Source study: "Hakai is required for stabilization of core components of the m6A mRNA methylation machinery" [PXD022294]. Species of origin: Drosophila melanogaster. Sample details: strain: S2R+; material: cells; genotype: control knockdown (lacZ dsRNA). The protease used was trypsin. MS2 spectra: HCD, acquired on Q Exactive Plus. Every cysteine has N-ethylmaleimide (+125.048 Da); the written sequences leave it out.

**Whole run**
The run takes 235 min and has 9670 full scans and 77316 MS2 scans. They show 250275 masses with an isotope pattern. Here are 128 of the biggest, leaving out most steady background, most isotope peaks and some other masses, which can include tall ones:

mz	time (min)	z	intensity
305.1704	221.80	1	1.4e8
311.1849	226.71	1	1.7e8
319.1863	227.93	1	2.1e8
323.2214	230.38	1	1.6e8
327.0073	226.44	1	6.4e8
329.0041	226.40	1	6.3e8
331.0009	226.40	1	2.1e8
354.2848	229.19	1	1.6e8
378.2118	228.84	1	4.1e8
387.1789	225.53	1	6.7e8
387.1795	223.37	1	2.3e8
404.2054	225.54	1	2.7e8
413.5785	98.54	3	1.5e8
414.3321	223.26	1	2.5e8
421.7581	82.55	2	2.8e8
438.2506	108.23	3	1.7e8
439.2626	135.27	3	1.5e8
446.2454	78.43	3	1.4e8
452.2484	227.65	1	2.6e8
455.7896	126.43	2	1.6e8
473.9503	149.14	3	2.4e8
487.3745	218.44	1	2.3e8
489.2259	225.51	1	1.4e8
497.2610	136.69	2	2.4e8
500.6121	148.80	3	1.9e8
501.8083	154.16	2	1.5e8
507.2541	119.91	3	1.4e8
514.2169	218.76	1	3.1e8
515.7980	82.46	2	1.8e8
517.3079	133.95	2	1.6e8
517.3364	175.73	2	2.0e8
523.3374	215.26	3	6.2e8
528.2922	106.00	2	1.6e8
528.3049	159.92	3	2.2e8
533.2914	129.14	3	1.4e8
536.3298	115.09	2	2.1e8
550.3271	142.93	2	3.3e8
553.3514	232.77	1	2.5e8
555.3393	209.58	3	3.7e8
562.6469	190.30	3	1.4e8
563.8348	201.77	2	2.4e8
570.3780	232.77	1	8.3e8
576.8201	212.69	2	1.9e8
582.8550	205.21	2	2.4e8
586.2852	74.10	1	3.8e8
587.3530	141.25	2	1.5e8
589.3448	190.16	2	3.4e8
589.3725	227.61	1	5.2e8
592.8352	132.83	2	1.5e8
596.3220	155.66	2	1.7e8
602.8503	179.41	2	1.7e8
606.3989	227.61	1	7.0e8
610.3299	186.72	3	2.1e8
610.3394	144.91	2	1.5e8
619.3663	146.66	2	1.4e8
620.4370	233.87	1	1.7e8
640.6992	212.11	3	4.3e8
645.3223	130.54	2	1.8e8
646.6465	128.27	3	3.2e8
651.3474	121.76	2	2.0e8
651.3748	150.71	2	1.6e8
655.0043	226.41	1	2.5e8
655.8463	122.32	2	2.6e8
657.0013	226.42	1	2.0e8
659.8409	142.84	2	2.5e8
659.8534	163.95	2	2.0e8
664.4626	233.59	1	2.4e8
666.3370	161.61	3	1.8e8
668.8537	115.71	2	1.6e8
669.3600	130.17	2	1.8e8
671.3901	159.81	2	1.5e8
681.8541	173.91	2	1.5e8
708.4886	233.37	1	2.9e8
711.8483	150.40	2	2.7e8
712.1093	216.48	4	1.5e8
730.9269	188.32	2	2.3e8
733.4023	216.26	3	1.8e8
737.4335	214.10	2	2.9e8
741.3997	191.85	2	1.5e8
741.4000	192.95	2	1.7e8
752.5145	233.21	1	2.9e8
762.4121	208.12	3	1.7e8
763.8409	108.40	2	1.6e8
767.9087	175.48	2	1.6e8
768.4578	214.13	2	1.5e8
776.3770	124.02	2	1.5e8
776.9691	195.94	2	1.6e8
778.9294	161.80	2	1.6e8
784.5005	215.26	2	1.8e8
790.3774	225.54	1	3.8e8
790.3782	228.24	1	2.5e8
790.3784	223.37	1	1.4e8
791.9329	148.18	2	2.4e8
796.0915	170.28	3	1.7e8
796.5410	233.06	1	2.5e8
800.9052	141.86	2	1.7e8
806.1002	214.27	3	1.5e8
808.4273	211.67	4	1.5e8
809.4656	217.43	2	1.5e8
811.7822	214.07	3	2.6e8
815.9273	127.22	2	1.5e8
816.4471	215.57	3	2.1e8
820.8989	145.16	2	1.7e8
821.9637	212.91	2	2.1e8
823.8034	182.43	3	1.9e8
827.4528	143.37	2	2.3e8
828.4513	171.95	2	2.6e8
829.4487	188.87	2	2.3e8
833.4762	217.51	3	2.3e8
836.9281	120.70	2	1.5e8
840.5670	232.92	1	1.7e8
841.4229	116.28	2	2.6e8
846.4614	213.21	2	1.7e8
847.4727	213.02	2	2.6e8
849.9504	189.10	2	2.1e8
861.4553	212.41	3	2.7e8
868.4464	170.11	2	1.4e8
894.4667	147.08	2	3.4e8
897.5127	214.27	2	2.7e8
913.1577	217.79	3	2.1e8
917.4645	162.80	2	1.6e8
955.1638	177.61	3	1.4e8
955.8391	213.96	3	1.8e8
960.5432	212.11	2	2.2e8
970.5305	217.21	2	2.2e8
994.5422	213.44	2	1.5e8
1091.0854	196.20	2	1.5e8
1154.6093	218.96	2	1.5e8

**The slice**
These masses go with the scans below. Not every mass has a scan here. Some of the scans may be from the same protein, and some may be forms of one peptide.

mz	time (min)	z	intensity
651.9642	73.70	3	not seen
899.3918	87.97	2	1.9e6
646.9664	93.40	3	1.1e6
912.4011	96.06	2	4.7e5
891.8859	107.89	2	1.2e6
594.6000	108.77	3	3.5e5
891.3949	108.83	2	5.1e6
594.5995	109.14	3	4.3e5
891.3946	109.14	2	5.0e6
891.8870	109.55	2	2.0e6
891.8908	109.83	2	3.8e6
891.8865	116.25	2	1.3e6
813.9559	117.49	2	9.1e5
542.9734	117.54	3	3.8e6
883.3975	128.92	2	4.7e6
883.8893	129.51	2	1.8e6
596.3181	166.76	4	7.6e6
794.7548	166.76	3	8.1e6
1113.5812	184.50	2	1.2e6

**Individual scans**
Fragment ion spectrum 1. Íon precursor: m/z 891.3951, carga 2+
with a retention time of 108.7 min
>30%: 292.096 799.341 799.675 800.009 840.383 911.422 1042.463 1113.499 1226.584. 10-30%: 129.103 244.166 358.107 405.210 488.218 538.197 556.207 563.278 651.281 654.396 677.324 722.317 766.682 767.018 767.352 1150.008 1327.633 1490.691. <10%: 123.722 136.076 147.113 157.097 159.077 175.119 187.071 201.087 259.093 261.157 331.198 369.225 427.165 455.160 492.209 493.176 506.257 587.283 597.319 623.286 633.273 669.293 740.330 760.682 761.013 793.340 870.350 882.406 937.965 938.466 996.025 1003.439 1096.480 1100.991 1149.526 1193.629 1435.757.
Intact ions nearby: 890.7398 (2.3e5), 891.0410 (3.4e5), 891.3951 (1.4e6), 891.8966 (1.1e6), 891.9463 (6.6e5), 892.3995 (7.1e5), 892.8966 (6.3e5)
Peaks accounted for:
147.11: y1
261.16: y2
405.21: y4
506.26: y5
563.28: y6
677.32: y7
840.38: y8
911.42: y9
1042.46: y10
1113.50: y11
1226.58: y12
1327.63: y13
1490.69: y14
292.10: b3
455.16: b4
556.21: b5
669.29: b6
740.33: b7
129.10: y1-H2O
1096.48: y11-NH3
492.21: b5-CH4SO
538.20: b5-H2O
651.28: b6-H2O
722.32: b7-H2O
427.17: a4
159.08: int GT
136.08: Y immonium
Sequence: SGM(+15.99)YTIAMAYNGTGSNK
Probability correct: 99%
Source protein: 26S proteasome non-ATPase regulatory subunit 1 (Rpn2, Q9V3P6)

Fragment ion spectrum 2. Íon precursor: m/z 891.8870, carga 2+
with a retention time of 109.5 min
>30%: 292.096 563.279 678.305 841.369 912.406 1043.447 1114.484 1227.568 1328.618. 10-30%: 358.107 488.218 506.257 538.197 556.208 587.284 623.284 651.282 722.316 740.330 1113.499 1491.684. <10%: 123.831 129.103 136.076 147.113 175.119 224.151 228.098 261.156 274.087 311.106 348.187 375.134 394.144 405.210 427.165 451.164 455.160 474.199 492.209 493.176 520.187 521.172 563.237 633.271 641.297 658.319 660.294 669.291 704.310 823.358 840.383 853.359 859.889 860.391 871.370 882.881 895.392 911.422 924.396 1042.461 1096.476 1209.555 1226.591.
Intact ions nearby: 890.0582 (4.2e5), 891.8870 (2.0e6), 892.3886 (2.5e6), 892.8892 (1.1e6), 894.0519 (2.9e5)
Relative to scan 1, the neutral mass is about 0.98 Da heavier. The peaks in common include that scan's b5, b6, b7, y1, y2, y4, y5 and y6. Moved by the same mass: that scan's y7 to 678.31, y8 to 841.37, y9 to 912.41, y10 to 1043.45, y11 to 1114.48.
Peaks accounted for:
147.11: y1
261.16: y2
348.19: y3
405.21: y4
506.26: y5
563.28: y6
678.31: y7
841.37: y8
912.41: y9
1043.45: y10
1114.48: y11
1227.57: y12
1328.62: y13
1491.68: y14
292.10: b3
455.16: b4
556.21: b5
669.29: b6
740.33: b7
871.37: b8
129.10: y1-H2O
660.29: y7-H2O
823.36: y8-H2O
1096.48: y11-H2O
1209.56: y12-H2O
228.10: b3-CH4SO
274.09: b3-H2O
492.21: b5-CH4SO
538.20: b5-H2O
651.28: b6-H2O
722.32: b7-H2O
853.36: b8-H2O
924.40: b9-H2O
427.17: a4
641.30: a6
859.89: p-CH4SO++
882.88: p-H2O++
311.11: int M(+15.99)Y
136.08: Y immonium
860.39: p-CH4SO++ isotope
Sequence: SGM(+15.99)YTIAMAYN(+0.98)GTGSNK
Probability correct: 99%
Source protein: 26S proteasome non-ATPase regulatory subunit 1 (Rpn2, Q9V3P6)

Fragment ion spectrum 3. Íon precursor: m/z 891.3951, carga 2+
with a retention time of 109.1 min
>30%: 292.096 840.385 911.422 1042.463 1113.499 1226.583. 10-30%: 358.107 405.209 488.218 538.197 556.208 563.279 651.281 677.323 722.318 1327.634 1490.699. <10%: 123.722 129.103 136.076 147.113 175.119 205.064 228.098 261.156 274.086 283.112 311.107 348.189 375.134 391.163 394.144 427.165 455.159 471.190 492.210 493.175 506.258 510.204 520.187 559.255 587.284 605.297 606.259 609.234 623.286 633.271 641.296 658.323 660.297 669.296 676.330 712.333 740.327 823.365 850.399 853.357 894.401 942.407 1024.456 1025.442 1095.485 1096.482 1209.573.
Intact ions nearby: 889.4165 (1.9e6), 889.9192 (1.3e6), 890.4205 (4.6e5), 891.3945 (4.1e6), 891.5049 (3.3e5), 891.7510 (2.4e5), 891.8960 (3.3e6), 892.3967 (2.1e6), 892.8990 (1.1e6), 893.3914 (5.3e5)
Same precursor as scan 1 and at about the same time. Shared peaks include that scan's y7, y8, y9, y10, y11, y12, y13 and y14.
Peaks accounted for:
147.11: y1
261.16: y2
348.19: y3
405.21: y4
506.26: y5
563.28: y6
677.32: y7
840.39: y8
911.42: y9
1042.46: y10
1113.50: y11
1226.58: y12
1327.63: y13
1490.70: y14
292.10: b3
455.16: b4
556.21: b5
669.30: b6
740.33: b7
942.41: b9
129.10: y1-H2O
660.30: y7-NH3
823.37: y8-NH3
894.40: y9-NH3
1024.46: y10-H2O
1025.44: y10-NH3
1095.49: y11-H2O
1096.48: y11-NH3
228.10: b3-CH4SO
274.09: b3-H2O
391.16: b4-CH4SO
492.21: b5-CH4SO
538.20: b5-H2O
605.30: b6-CH4SO
651.28: b6-H2O
676.33: b7-CH4SO
722.32: b7-H2O
853.36: b8-H2O
427.17: a4
641.30: a6
712.33: a7
205.06: int GM(+15.99)
283.11: int M(+15.99)Y-CO
311.11: int M(+15.99)Y
136.08: Y immonium
Sequence: SGM(+15.99)YTIAMAYNGTGSNK
Probability correct: 99%
Source protein: 26S proteasome non-ATPase regulatory subunit 1 (Rpn2, Q9V3P6)

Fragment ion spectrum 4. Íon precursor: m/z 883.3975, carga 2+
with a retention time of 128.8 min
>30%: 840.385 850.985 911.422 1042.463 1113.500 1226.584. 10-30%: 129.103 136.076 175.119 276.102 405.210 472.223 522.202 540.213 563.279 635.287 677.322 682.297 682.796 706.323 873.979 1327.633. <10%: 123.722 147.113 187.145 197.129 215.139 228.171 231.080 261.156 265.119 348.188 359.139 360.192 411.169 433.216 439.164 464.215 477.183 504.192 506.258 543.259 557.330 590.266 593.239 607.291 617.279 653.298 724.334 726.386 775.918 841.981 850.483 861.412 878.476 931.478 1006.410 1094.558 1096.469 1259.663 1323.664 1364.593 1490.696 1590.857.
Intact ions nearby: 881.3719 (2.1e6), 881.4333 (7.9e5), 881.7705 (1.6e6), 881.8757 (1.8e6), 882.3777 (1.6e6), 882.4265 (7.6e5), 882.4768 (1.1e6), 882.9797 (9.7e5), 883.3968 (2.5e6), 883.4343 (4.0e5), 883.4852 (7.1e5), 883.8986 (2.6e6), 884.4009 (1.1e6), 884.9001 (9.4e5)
Compared with scan 1, this peptide measures about 16.00 Da lighter. The peaks in common include that scan's y7, y8, y9, y10, y11, y12, y13 and y14. Moved by the same mass: scan 1's b3 to 276.10, b4 to 439.16, b5 to 540.21, b6 to 653.30, b7 to 724.33.
Peaks accounted for:
147.11: y1
261.16: y2
348.19: y3
405.21: y4
506.26: y5
563.28: y6
677.32: y7
840.39: y8
911.42: y9
1042.46: y10
1113.50: y11
1226.58: y12
1327.63: y13
1490.70: y14
276.10: b3
439.16: b4
540.21: b5
653.30: b6
724.33: b7
129.10: y1-H2O
1096.47: y11-NH3
522.20: b5-H2O
635.29: b6-H2O
706.32: b7-H2O
411.17: a4
187.15: int TI-CO
197.13: int TI-H2O
215.14: int TI
265.12: int YT
136.08: Y immonium
Sequence: SGMYTIAMAYNGTGSNK
Probability correct: 99%
Source protein: 26S proteasome non-ATPase regulatory subunit 1 (Rpn2, Q9V3P6)

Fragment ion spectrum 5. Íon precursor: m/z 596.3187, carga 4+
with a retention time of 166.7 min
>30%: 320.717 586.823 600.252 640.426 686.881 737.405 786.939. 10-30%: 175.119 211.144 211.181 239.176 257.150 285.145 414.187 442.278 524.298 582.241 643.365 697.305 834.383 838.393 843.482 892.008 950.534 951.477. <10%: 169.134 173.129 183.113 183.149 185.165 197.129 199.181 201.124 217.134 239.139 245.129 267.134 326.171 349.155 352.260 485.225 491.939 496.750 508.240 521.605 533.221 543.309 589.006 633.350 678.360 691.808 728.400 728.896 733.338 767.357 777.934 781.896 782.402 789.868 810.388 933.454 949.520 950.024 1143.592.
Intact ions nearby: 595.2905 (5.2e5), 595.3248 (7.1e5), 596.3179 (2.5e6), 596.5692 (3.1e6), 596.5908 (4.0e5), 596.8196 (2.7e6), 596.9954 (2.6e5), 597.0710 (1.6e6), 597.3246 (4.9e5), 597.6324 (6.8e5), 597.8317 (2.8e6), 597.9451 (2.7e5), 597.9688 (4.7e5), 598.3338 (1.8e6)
Peaks accounted for:
175.12: y1
640.43: y5
320.72: y5++
442.28: y7++
543.31: y9++
586.82: y10++
643.37: y11++
686.88: y12++
737.41: y13++
491.94: y13+++
786.94: y14++
843.48: y15++
892.01: y16++
949.52: y17++
633.35: y17+++
285.15: b2
414.19: b3
485.23: b4
600.25: b5
697.31: b6
810.39: b7
728.40: y13-H2O++
728.90: y13-NH3++
777.93: y14-H2O++
267.13: b2-H2O
582.24: b5-H2O
257.15: a2
169.13: int PV-CO
173.13: int VT-CO
183.11: int VT-H2O
183.15: int PL-CO
197.13: int PV
201.12: int VT
211.14: int PL
326.17: int DPL
950.02: y17++ isotope
Sequence: (+42.01)-LEEADPLVTSLSSDKDPVLRR
Probability correct: 90%
Source protein: 26S proteasome non-ATPase regulatory subunit 1 (Rpn2, Q9V3P6)

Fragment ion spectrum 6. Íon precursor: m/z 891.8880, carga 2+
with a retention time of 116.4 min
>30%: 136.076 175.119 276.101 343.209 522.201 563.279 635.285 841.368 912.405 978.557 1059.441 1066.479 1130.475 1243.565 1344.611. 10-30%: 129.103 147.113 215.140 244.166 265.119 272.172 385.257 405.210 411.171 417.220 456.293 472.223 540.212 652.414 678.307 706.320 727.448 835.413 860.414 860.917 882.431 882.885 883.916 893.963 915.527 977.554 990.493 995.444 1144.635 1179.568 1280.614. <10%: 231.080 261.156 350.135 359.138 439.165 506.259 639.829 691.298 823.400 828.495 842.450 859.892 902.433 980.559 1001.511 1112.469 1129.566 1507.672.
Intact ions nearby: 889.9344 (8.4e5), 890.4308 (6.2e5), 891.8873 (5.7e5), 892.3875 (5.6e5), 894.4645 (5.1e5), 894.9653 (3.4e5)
The same precursor as scan 2, but 7 min later. A modification may sit on another residue here, which would move the fragments between the two sites. Shared peaks include scan 2's y1, y2, y4, y5, y6, y7, y8 and y9.
Peaks accounted for:
147.11: y1
261.16: y2
405.21: y4
506.26: y5
563.28: y6
678.31: y7
841.37: y8
912.41: y9
1059.44: y10
1130.48: y11
1243.57: y12
1344.61: y13
1507.67: y14
276.10: b3
439.17: b4
540.21: b5
129.10: y1-H2O
995.44: y10-CH4SO
1066.48: y11-CH4SO
1112.47: y11-H2O
1179.57: y12-CH4SO
1280.61: y13-CH4SO
522.20: b5-H2O
635.29: b6-H2O
706.32: b7-H2O
411.17: a4
859.89: p-CH4SO++
882.89: p-H2O++
215.14: int TI
265.12: int YT
350.14: int AYN(+0.98)
136.08: Y immonium
Sequence: SGMYTIAM(+15.99)AYN(+0.98)GTGSNK
Probability correct: 99%
Source protein: 26S proteasome non-ATPase regulatory subunit 1 (Rpn2, Q9V3P6)

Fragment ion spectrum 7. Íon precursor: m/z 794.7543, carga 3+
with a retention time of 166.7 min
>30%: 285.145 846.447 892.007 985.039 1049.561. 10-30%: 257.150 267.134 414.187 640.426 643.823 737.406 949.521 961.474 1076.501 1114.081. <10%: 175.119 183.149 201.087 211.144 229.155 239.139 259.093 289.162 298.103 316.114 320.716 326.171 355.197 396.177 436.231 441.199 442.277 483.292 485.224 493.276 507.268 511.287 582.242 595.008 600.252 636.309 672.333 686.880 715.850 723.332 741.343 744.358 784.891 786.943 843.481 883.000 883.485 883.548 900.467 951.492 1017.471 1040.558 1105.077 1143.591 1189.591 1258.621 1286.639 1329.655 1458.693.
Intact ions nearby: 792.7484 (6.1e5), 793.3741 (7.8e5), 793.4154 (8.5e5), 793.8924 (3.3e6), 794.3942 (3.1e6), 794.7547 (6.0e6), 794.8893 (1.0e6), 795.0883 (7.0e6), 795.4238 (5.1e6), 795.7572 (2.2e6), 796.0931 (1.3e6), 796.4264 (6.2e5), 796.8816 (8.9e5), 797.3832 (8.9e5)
The same neutral mass as scan 5, in a different charge state and at about the same time. Recurring here: scan 5's y5++, y7++, y12++, y13++, y14++, y15++, y16++ and y17++.
Peaks accounted for:
175.12: y1
640.43: y5
320.72: y5++
883.55: y7
442.28: y7++
686.88: y12++
737.41: y13++
786.94: y14++
843.48: y15++
892.01: y16++
949.52: y17++
985.04: y18++
1049.56: y19++
1114.08: y20++
285.15: b2
414.19: b3
485.22: b4
600.25: b5
883.00: y16-H2O++
1040.56: y19-H2O++
1105.08: y20-H2O++
267.13: b2-H2O
396.18: b3-H2O
582.24: b5-H2O
961.47: b18-NH3++
257.15: a2
183.15: int PL-CO
201.09: int EA
211.14: int PL
259.09: int EE
298.10: int EAD-H2O
316.11: int EAD
326.17: int DPL
Sequence: (+42.01)-LEEADPLVTSLSSDKDPVLRR
Probability correct: 75%
Source protein: 26S proteasome non-ATPase regulatory subunit 1 (Rpn2, Q9V3P6), if the peptide is right

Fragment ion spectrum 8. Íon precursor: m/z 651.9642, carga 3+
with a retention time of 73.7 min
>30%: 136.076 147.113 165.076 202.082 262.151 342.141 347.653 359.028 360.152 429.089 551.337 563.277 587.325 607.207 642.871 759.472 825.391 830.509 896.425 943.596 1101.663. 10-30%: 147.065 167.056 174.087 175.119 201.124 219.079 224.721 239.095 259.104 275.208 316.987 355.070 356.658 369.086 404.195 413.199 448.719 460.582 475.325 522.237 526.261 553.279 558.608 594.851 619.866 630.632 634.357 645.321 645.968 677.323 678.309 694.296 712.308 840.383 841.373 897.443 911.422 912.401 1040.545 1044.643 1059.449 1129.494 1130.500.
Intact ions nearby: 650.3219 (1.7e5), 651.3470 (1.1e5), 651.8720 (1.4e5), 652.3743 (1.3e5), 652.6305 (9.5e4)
Relative to scan 1, the neutral mass is about 172.10 Da heavier. Shared peaks include that scan's y1, y6, y7, y8 and y9.
Peaks accounted for:
147.11: y1
563.28: y6
677.32: y7
840.38: y8
911.42: y9
1129.49: y11
712.31: b6
356.66: b6++
825.39: b7
413.20: b7++
896.43: b8
448.72: b8++
522.24: b9++
694.30: b6-H2O
347.65: b6-H2O++
404.20: b7-H2O++
630.63: p-CH4SO+++
136.08: Y immonium
1130.50: y11 isotope
Sequence: RSGM(+15.99)YTIAM(+15.99)AYNGTGSNK
Probability correct: 90%
Source protein: 26S proteasome non-ATPase regulatory subunit 1 (Rpn2, Q9V3P6)
Looks chimeric with: NSGTLAGNISIKK (2+), giving b2 202.08, b3 259.10, y2 275.21, b4 360.15, y4 475.33, y7 759.47, y8 830.51, y9 943.60, y10 1044.64, y11 1101.66

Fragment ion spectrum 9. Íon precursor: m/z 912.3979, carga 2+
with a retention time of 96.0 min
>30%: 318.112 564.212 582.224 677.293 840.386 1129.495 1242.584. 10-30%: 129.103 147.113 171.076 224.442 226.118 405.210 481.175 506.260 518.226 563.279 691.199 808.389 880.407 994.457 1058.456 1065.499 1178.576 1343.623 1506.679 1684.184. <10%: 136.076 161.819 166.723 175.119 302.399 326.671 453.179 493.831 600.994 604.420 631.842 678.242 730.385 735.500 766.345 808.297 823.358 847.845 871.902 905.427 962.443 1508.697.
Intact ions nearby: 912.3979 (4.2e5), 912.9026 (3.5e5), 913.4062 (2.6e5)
Against scan 1, the neutral mass is about 42.01 Da heavier. The peaks in common include scan 1's y1, y4, y5, y6 and y8.
Peaks accounted for:
147.11: y1
405.21: y4
506.26: y5
563.28: y6
840.39: y8
1058.46: y10
1129.50: y11
1242.58: y12
1343.62: y13
1506.68: y14
318.11: b3
481.18: b4
582.22: b5
766.35: b7
129.10: y1-H2O
823.36: y8-NH3
994.46: y10-CH4SO
1065.50: y11-CH4SO
1178.58: y12-CH4SO
564.21: b5-H2O
677.29: b6-H2O
453.18: a4
880.41: p-CH4SO++
136.08: Y immonium
Sequence: (+42.01)-SGMYTIAM(+15.99)AYNGTGSNK
Probability correct: 90%
Source protein: 26S proteasome non-ATPase regulatory subunit 1 (Rpn2, Q9V3P6)

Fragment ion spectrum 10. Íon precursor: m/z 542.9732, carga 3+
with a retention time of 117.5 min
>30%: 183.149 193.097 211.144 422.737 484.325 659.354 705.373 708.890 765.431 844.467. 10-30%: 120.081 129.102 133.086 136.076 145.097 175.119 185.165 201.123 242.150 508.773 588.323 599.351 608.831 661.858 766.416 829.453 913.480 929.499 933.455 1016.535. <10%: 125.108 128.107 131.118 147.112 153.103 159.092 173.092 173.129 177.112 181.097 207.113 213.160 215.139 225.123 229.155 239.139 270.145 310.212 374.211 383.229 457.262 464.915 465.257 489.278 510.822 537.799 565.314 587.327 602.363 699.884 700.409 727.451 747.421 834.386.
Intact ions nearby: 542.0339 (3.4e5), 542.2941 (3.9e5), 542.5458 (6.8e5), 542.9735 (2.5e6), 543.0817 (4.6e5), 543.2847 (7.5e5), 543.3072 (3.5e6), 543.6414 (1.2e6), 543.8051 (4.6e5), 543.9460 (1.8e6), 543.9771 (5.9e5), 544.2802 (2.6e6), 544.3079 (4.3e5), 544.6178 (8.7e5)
Peaks accounted for:
175.12: y1
484.33: y4
599.35: y5
727.45: y6
929.50: y8
465.26: y8++
1016.54: y9
508.77: y9++
565.31: y10++
608.83: y11++
659.35: y12++
708.89: y13++
765.43: y14++
211.14: b2
310.21: b3
699.88: y13-H2O++
183.15: a2
173.13: int VT-CO
185.17: int LV-CO
201.12: int VT
213.16: int LV
Sequence: PLVTSLSSDKDPVLR
Probability correct: 99%
Source protein: 26S proteasome non-ATPase regulatory subunit 1 (Rpn2, Q9V3P6)

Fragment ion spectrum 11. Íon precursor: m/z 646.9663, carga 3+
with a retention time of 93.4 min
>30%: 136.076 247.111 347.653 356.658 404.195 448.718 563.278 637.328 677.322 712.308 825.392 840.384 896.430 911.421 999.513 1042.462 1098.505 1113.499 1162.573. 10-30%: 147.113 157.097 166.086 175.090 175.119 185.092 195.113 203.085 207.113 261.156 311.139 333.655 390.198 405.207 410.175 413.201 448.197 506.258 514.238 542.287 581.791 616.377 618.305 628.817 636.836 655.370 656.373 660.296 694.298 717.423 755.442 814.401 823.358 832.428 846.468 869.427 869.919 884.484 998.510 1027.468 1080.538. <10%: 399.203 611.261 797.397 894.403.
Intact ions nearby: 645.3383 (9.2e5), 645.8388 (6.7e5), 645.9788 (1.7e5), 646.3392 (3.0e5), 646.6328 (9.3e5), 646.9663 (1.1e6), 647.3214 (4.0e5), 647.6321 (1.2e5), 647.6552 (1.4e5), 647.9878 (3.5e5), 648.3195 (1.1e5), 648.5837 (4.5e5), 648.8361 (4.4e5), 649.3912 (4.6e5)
Peaks accounted for:
147.11: y1
261.16: y2
405.21: y4
506.26: y5
563.28: y6
677.32: y7
840.38: y8
911.42: y9
1042.46: y10
1113.50: y11
448.20: b4
611.26: b5
712.31: b6
356.66: b6++
825.39: b7
413.20: b7++
896.43: b8
448.72: b8++
1027.47: b9
514.24: b9++
1098.51: b10
166.09: y3-NH3++
660.30: y7-NH3
823.36: y8-NH3
894.40: y9-NH3
694.30: b6-H2O
347.65: b6-H2O++
404.20: b7-H2O++
832.43: b8-CH4SO
797.40: a7
175.09: int AM-CO
203.09: int AM
136.08: Y immonium
Sequence: RSGM(+15.99)YTIAMAYNGTGSNK via the M+1 peak
Probability correct: 99%
Source protein: 26S proteasome non-ATPase regulatory subunit 1 (Rpn2, Q9V3P6)

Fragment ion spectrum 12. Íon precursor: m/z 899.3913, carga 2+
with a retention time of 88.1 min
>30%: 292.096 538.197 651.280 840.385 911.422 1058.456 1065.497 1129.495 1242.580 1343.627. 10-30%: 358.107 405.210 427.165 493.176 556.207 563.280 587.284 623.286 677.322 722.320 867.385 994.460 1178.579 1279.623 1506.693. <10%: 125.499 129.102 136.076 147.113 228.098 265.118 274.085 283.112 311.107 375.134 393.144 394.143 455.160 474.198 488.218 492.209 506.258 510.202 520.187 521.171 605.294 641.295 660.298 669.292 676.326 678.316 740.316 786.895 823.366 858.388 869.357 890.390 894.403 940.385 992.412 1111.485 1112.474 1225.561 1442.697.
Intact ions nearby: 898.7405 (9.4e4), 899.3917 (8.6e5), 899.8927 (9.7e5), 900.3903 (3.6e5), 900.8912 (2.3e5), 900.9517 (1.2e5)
Compared with scan 1, the neutral mass is about 15.99 Da heavier. Recurring here: scan 1's b6, y1, y4, y5, y6, y7, y8 and y9. Shifted by that mass: that scan's y10 to 1058.46, y11 to 1129.50, y12 to 1242.58, y13 to 1343.63, y14 to 1506.69.
Peaks accounted for:
147.11: y1
405.21: y4
506.26: y5
563.28: y6
677.32: y7
840.39: y8
911.42: y9
1058.46: y10
1129.50: y11
1242.58: y12
1343.63: y13
1506.69: y14
292.10: b3
455.16: b4
556.21: b5
669.29: b6
129.10: y1-H2O
660.30: y7-NH3
823.37: y8-NH3
894.40: y9-NH3
994.46: y10-CH4SO
1065.50: y11-CH4SO
1111.49: y11-H2O
1112.47: y11-NH3
1178.58: y12-CH4SO
1225.56: y12-NH3
1279.62: y13-CH4SO
1442.70: y14-CH4SO
228.10: b3-CH4SO
274.09: b3-H2O
492.21: b5-CH4SO
538.20: b5-H2O
605.29: b6-CH4SO
651.28: b6-H2O
676.33: b7-CH4SO
722.32: b7-H2O
869.36: b8-H2O
940.39: b9-H2O
427.17: a4
641.30: a6
890.39: p-H2O++
265.12: int YT
283.11: int M(+15.99)Y-CO
311.11: int M(+15.99)Y
136.08: Y immonium
Sequence: SGM(+15.99)YTIAM(+15.99)AYNGTGSNK
Probability correct: 99%
Source protein: 26S proteasome non-ATPase regulatory subunit 1 (Rpn2, Q9V3P6)

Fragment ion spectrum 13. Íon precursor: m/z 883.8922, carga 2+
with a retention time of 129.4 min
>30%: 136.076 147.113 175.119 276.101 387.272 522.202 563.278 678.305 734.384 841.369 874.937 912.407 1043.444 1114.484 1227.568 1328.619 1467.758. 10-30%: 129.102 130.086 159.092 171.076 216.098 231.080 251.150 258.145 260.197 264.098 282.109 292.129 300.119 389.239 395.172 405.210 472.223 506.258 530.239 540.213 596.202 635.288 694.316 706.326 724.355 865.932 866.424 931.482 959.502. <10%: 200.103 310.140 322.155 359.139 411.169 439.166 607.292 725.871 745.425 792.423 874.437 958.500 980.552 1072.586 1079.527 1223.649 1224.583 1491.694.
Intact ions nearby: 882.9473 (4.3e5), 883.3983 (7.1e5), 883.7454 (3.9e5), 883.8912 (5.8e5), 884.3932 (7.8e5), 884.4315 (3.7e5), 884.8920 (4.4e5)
Relative to scan 4, the neutral mass is about 0.99 Da heavier. The peaks in common include scan 4's b3, b4, b5, y1, y4, y5 and y6. Moved by the same mass: that scan's y7 to 678.31, y8 to 841.37, y9 to 912.41, y10 to 1043.44, y11 to 1114.48.
Peaks accounted for:
147.11: y1
405.21: y4
506.26: y5
563.28: y6
678.31: y7
841.37: y8
912.41: y9
1043.44: y10
1114.48: y11
1227.57: y12
1328.62: y13
276.10: b3
439.17: b4
540.21: b5
129.10: y1-H2O
130.09: y1-NH3
522.20: b5-H2O
635.29: b6-H2O
706.33: b7-H2O
411.17: a4
216.10: int GTG
136.08: Y immonium
Sequence: SGMYTIAMAYN(+0.98)GTGSNK
Probability correct: 99%
Source protein: 26S proteasome non-ATPase regulatory subunit 1 (Rpn2, Q9V3P6)

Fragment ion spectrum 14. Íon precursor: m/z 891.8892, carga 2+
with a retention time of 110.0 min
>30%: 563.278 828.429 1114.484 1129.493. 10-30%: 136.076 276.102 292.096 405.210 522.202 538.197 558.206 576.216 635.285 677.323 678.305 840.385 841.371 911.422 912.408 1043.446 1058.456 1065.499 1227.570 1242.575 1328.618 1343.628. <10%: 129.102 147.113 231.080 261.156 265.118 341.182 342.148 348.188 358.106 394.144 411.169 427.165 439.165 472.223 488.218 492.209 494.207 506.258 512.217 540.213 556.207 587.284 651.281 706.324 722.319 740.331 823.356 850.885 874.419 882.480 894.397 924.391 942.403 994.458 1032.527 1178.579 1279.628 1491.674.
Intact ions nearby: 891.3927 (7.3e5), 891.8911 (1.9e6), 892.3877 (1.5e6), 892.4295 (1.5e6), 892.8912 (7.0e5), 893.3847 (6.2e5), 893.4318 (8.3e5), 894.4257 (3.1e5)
The same precursor as scan 6, but 6 min earlier. A modification may sit on another residue here, which would move the fragments between the two sites. Shared peaks include that scan's y1, y2, y4, y5, y6, y7, y8 and y9.
Peaks accounted for:
147.11: y1
261.16: y2
348.19: y3
405.21: y4
506.26: y5
563.28: y6
678.31: y7
841.37: y8
912.41: y9
1043.45: y10
1114.48: y11
1227.57: y12
1328.62: y13
1491.67: y14
292.10: b3
556.21: b5
740.33: b7
942.40: b9
129.10: y1-H2O
823.36: y8-H2O
894.40: y9-H2O
492.21: b5-CH4SO
538.20: b5-H2O
651.28: b6-H2O
722.32: b7-H2O
924.39: b9-H2O
265.12: int YT
136.08: Y immonium
Sequence: SGM(+15.99)YTIAMAYN(+0.98)GTGSNK
Probability correct: 98%
Source protein: 26S proteasome non-ATPase regulatory subunit 1 (Rpn2, Q9V3P6)

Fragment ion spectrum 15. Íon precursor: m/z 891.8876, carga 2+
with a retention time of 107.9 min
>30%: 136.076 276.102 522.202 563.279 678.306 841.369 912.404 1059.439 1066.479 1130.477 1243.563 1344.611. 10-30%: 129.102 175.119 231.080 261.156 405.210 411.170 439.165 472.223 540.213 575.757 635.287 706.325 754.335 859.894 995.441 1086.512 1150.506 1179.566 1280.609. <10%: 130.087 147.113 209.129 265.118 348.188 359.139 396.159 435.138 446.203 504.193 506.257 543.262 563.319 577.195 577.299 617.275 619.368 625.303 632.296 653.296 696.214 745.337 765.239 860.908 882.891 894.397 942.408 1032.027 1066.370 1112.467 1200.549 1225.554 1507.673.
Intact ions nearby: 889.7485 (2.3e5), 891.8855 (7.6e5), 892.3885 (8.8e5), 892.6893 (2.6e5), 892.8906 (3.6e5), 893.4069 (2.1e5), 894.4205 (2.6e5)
The same precursor as scan 6, but 8 min earlier. The peaks in common include scan 6's y7, y8, y9, y10, y11, y12, y13 and y14.
Peaks accounted for:
147.11: y1
261.16: y2
348.19: y3
405.21: y4
506.26: y5
563.28: y6
678.31: y7
841.37: y8
912.40: y9
1059.44: y10
1130.48: y11
1243.56: y12
1344.61: y13
1507.67: y14
754.34: y14++
276.10: b3
439.17: b4
540.21: b5
653.30: b6
942.41: b9
129.10: y1-H2O
130.09: y1-NH3
894.40: y9-H2O
995.44: y10-CH4SO
1066.48: y11-CH4SO
1112.47: y11-H2O
1179.57: y12-CH4SO
1225.55: y12-H2O
1280.61: y13-CH4SO
745.34: y14-H2O++
522.20: b5-H2O
635.29: b6-H2O
706.33: b7-H2O
411.17: a4
625.30: a6
859.89: p-CH4SO++
265.12: int YT
396.16: int MYT
136.08: Y immonium
Sequence: SGMYTIAM(+15.99)AYN(+0.98)GTGSNK
Probability correct: 99%
Source protein: 26S proteasome non-ATPase regulatory subunit 1 (Rpn2, Q9V3P6)

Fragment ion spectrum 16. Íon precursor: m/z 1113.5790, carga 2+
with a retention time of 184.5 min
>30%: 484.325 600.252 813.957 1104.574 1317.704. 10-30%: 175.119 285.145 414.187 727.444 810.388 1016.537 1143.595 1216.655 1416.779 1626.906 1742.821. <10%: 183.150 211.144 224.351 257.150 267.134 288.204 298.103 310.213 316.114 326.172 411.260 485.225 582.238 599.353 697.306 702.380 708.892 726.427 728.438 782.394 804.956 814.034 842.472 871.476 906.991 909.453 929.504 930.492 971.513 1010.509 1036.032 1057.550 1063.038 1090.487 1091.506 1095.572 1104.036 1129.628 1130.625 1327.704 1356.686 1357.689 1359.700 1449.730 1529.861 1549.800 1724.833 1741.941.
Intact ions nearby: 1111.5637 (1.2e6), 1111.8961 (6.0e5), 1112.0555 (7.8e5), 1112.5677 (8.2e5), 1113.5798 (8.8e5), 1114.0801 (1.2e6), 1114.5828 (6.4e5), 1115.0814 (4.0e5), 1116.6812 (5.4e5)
Relative to scan 5, this peptide measures about 156.10 Da lighter. Recurring here: scan 5's b2, b3, b4, b5, b6, b7 and y1. Moved by the same mass, divided by the ion's charge: that scan's y5 to 484.33 (y4 here), y14++ to 708.89 (y13++ here), y16++ to 813.96 (y15++ here), y17++ to 871.48 (y16++ here).
Peaks accounted for:
175.12: y1
288.20: y2
484.33: y4
599.35: y5
727.44: y6
842.47: y7
929.50: y8
1016.54: y9
1129.63: y10
1216.66: y11
1317.70: y12
1416.78: y13
708.89: y13++
1529.86: y14
1626.91: y15
813.96: y15++
1741.94: y16
871.48: y16++
906.99: y17++
971.51: y18++
1036.03: y19++
285.15: b2
414.19: b3
485.23: b4
600.25: b5
697.31: b6
810.39: b7
909.45: b8
1010.51: b9
1742.82: b16
804.96: y15-H2O++
267.13: b2-H2O
582.24: b5-H2O
1724.83: b16-H2O
257.15: a2
782.39: a7
1104.57: p-H2O++
183.15: int PL-CO
211.14: int PL
298.10: int EAD-H2O
310.21: int PLV
316.11: int EAD
326.17: int DPL
411.26: int PLVT
1130.63: y10 isotope
Sequence: (+42.01)-LEEADPLVTSLSSDKDPVLR
Probability correct: 75%
Source protein: 26S proteasome non-ATPase regulatory subunit 1 (Rpn2, Q9V3P6), if the peptide is right

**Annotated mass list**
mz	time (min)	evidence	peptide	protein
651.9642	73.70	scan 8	RSGM(+15.99)YTIAM(+15.99)AYNGTGSNK	Rpn2
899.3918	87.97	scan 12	SGM(+15.99)YTIAM(+15.99)AYNGTGSNK	Rpn2
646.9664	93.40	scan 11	RSGM(+15.99)YTIAMAYNGTGSNK via the M+1 peak	Rpn2
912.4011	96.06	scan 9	(+42.01)-SGMYTIAM(+15.99)AYNGTGSNK	Rpn2
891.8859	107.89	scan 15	SGMYTIAM(+15.99)AYN(+0.98)GTGSNK	Rpn2
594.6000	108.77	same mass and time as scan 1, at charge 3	SGM(+15.99)YTIAMAYNGTGSNK	Rpn2
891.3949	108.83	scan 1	SGM(+15.99)YTIAMAYNGTGSNK	Rpn2
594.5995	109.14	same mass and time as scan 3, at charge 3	SGM(+15.99)YTIAMAYNGTGSNK	Rpn2
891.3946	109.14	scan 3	SGM(+15.99)YTIAMAYNGTGSNK	Rpn2
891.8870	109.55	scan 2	SGM(+15.99)YTIAMAYN(+0.98)GTGSNK	Rpn2
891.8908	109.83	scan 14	SGM(+15.99)YTIAMAYN(+0.98)GTGSNK	Rpn2
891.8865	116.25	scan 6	SGMYTIAM(+15.99)AYN(+0.98)GTGSNK	Rpn2
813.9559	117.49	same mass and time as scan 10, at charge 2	PLVTSLSSDKDPVLR	Rpn2
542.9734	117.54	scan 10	PLVTSLSSDKDPVLR	Rpn2
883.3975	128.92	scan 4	SGMYTIAMAYNGTGSNK	Rpn2
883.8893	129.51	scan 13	SGMYTIAMAYN(+0.98)GTGSNK	Rpn2
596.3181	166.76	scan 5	(+42.01)-LEEADPLVTSLSSDKDPVLRR	Rpn2
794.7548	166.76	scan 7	(+42.01)-LEEADPLVTSLSSDKDPVLRR (uncertain)	Rpn2, if the peptide is right
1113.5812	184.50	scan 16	(+42.01)-LEEADPLVTSLSSDKDPVLR (uncertain)	Rpn2, if the peptide is right

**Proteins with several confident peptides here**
- Scans 1, 2, 3, 4, 5, 6, 8, 9, 10, 11, 12, 13, 14 and 15: 4 peptides of 26S proteasome non-ATPase regulatory subunit 1 (Rpn2, Q9V3P6). These scans cover residues 575-612 of its 1020 residues. Scans 7 and 16 may belong here too.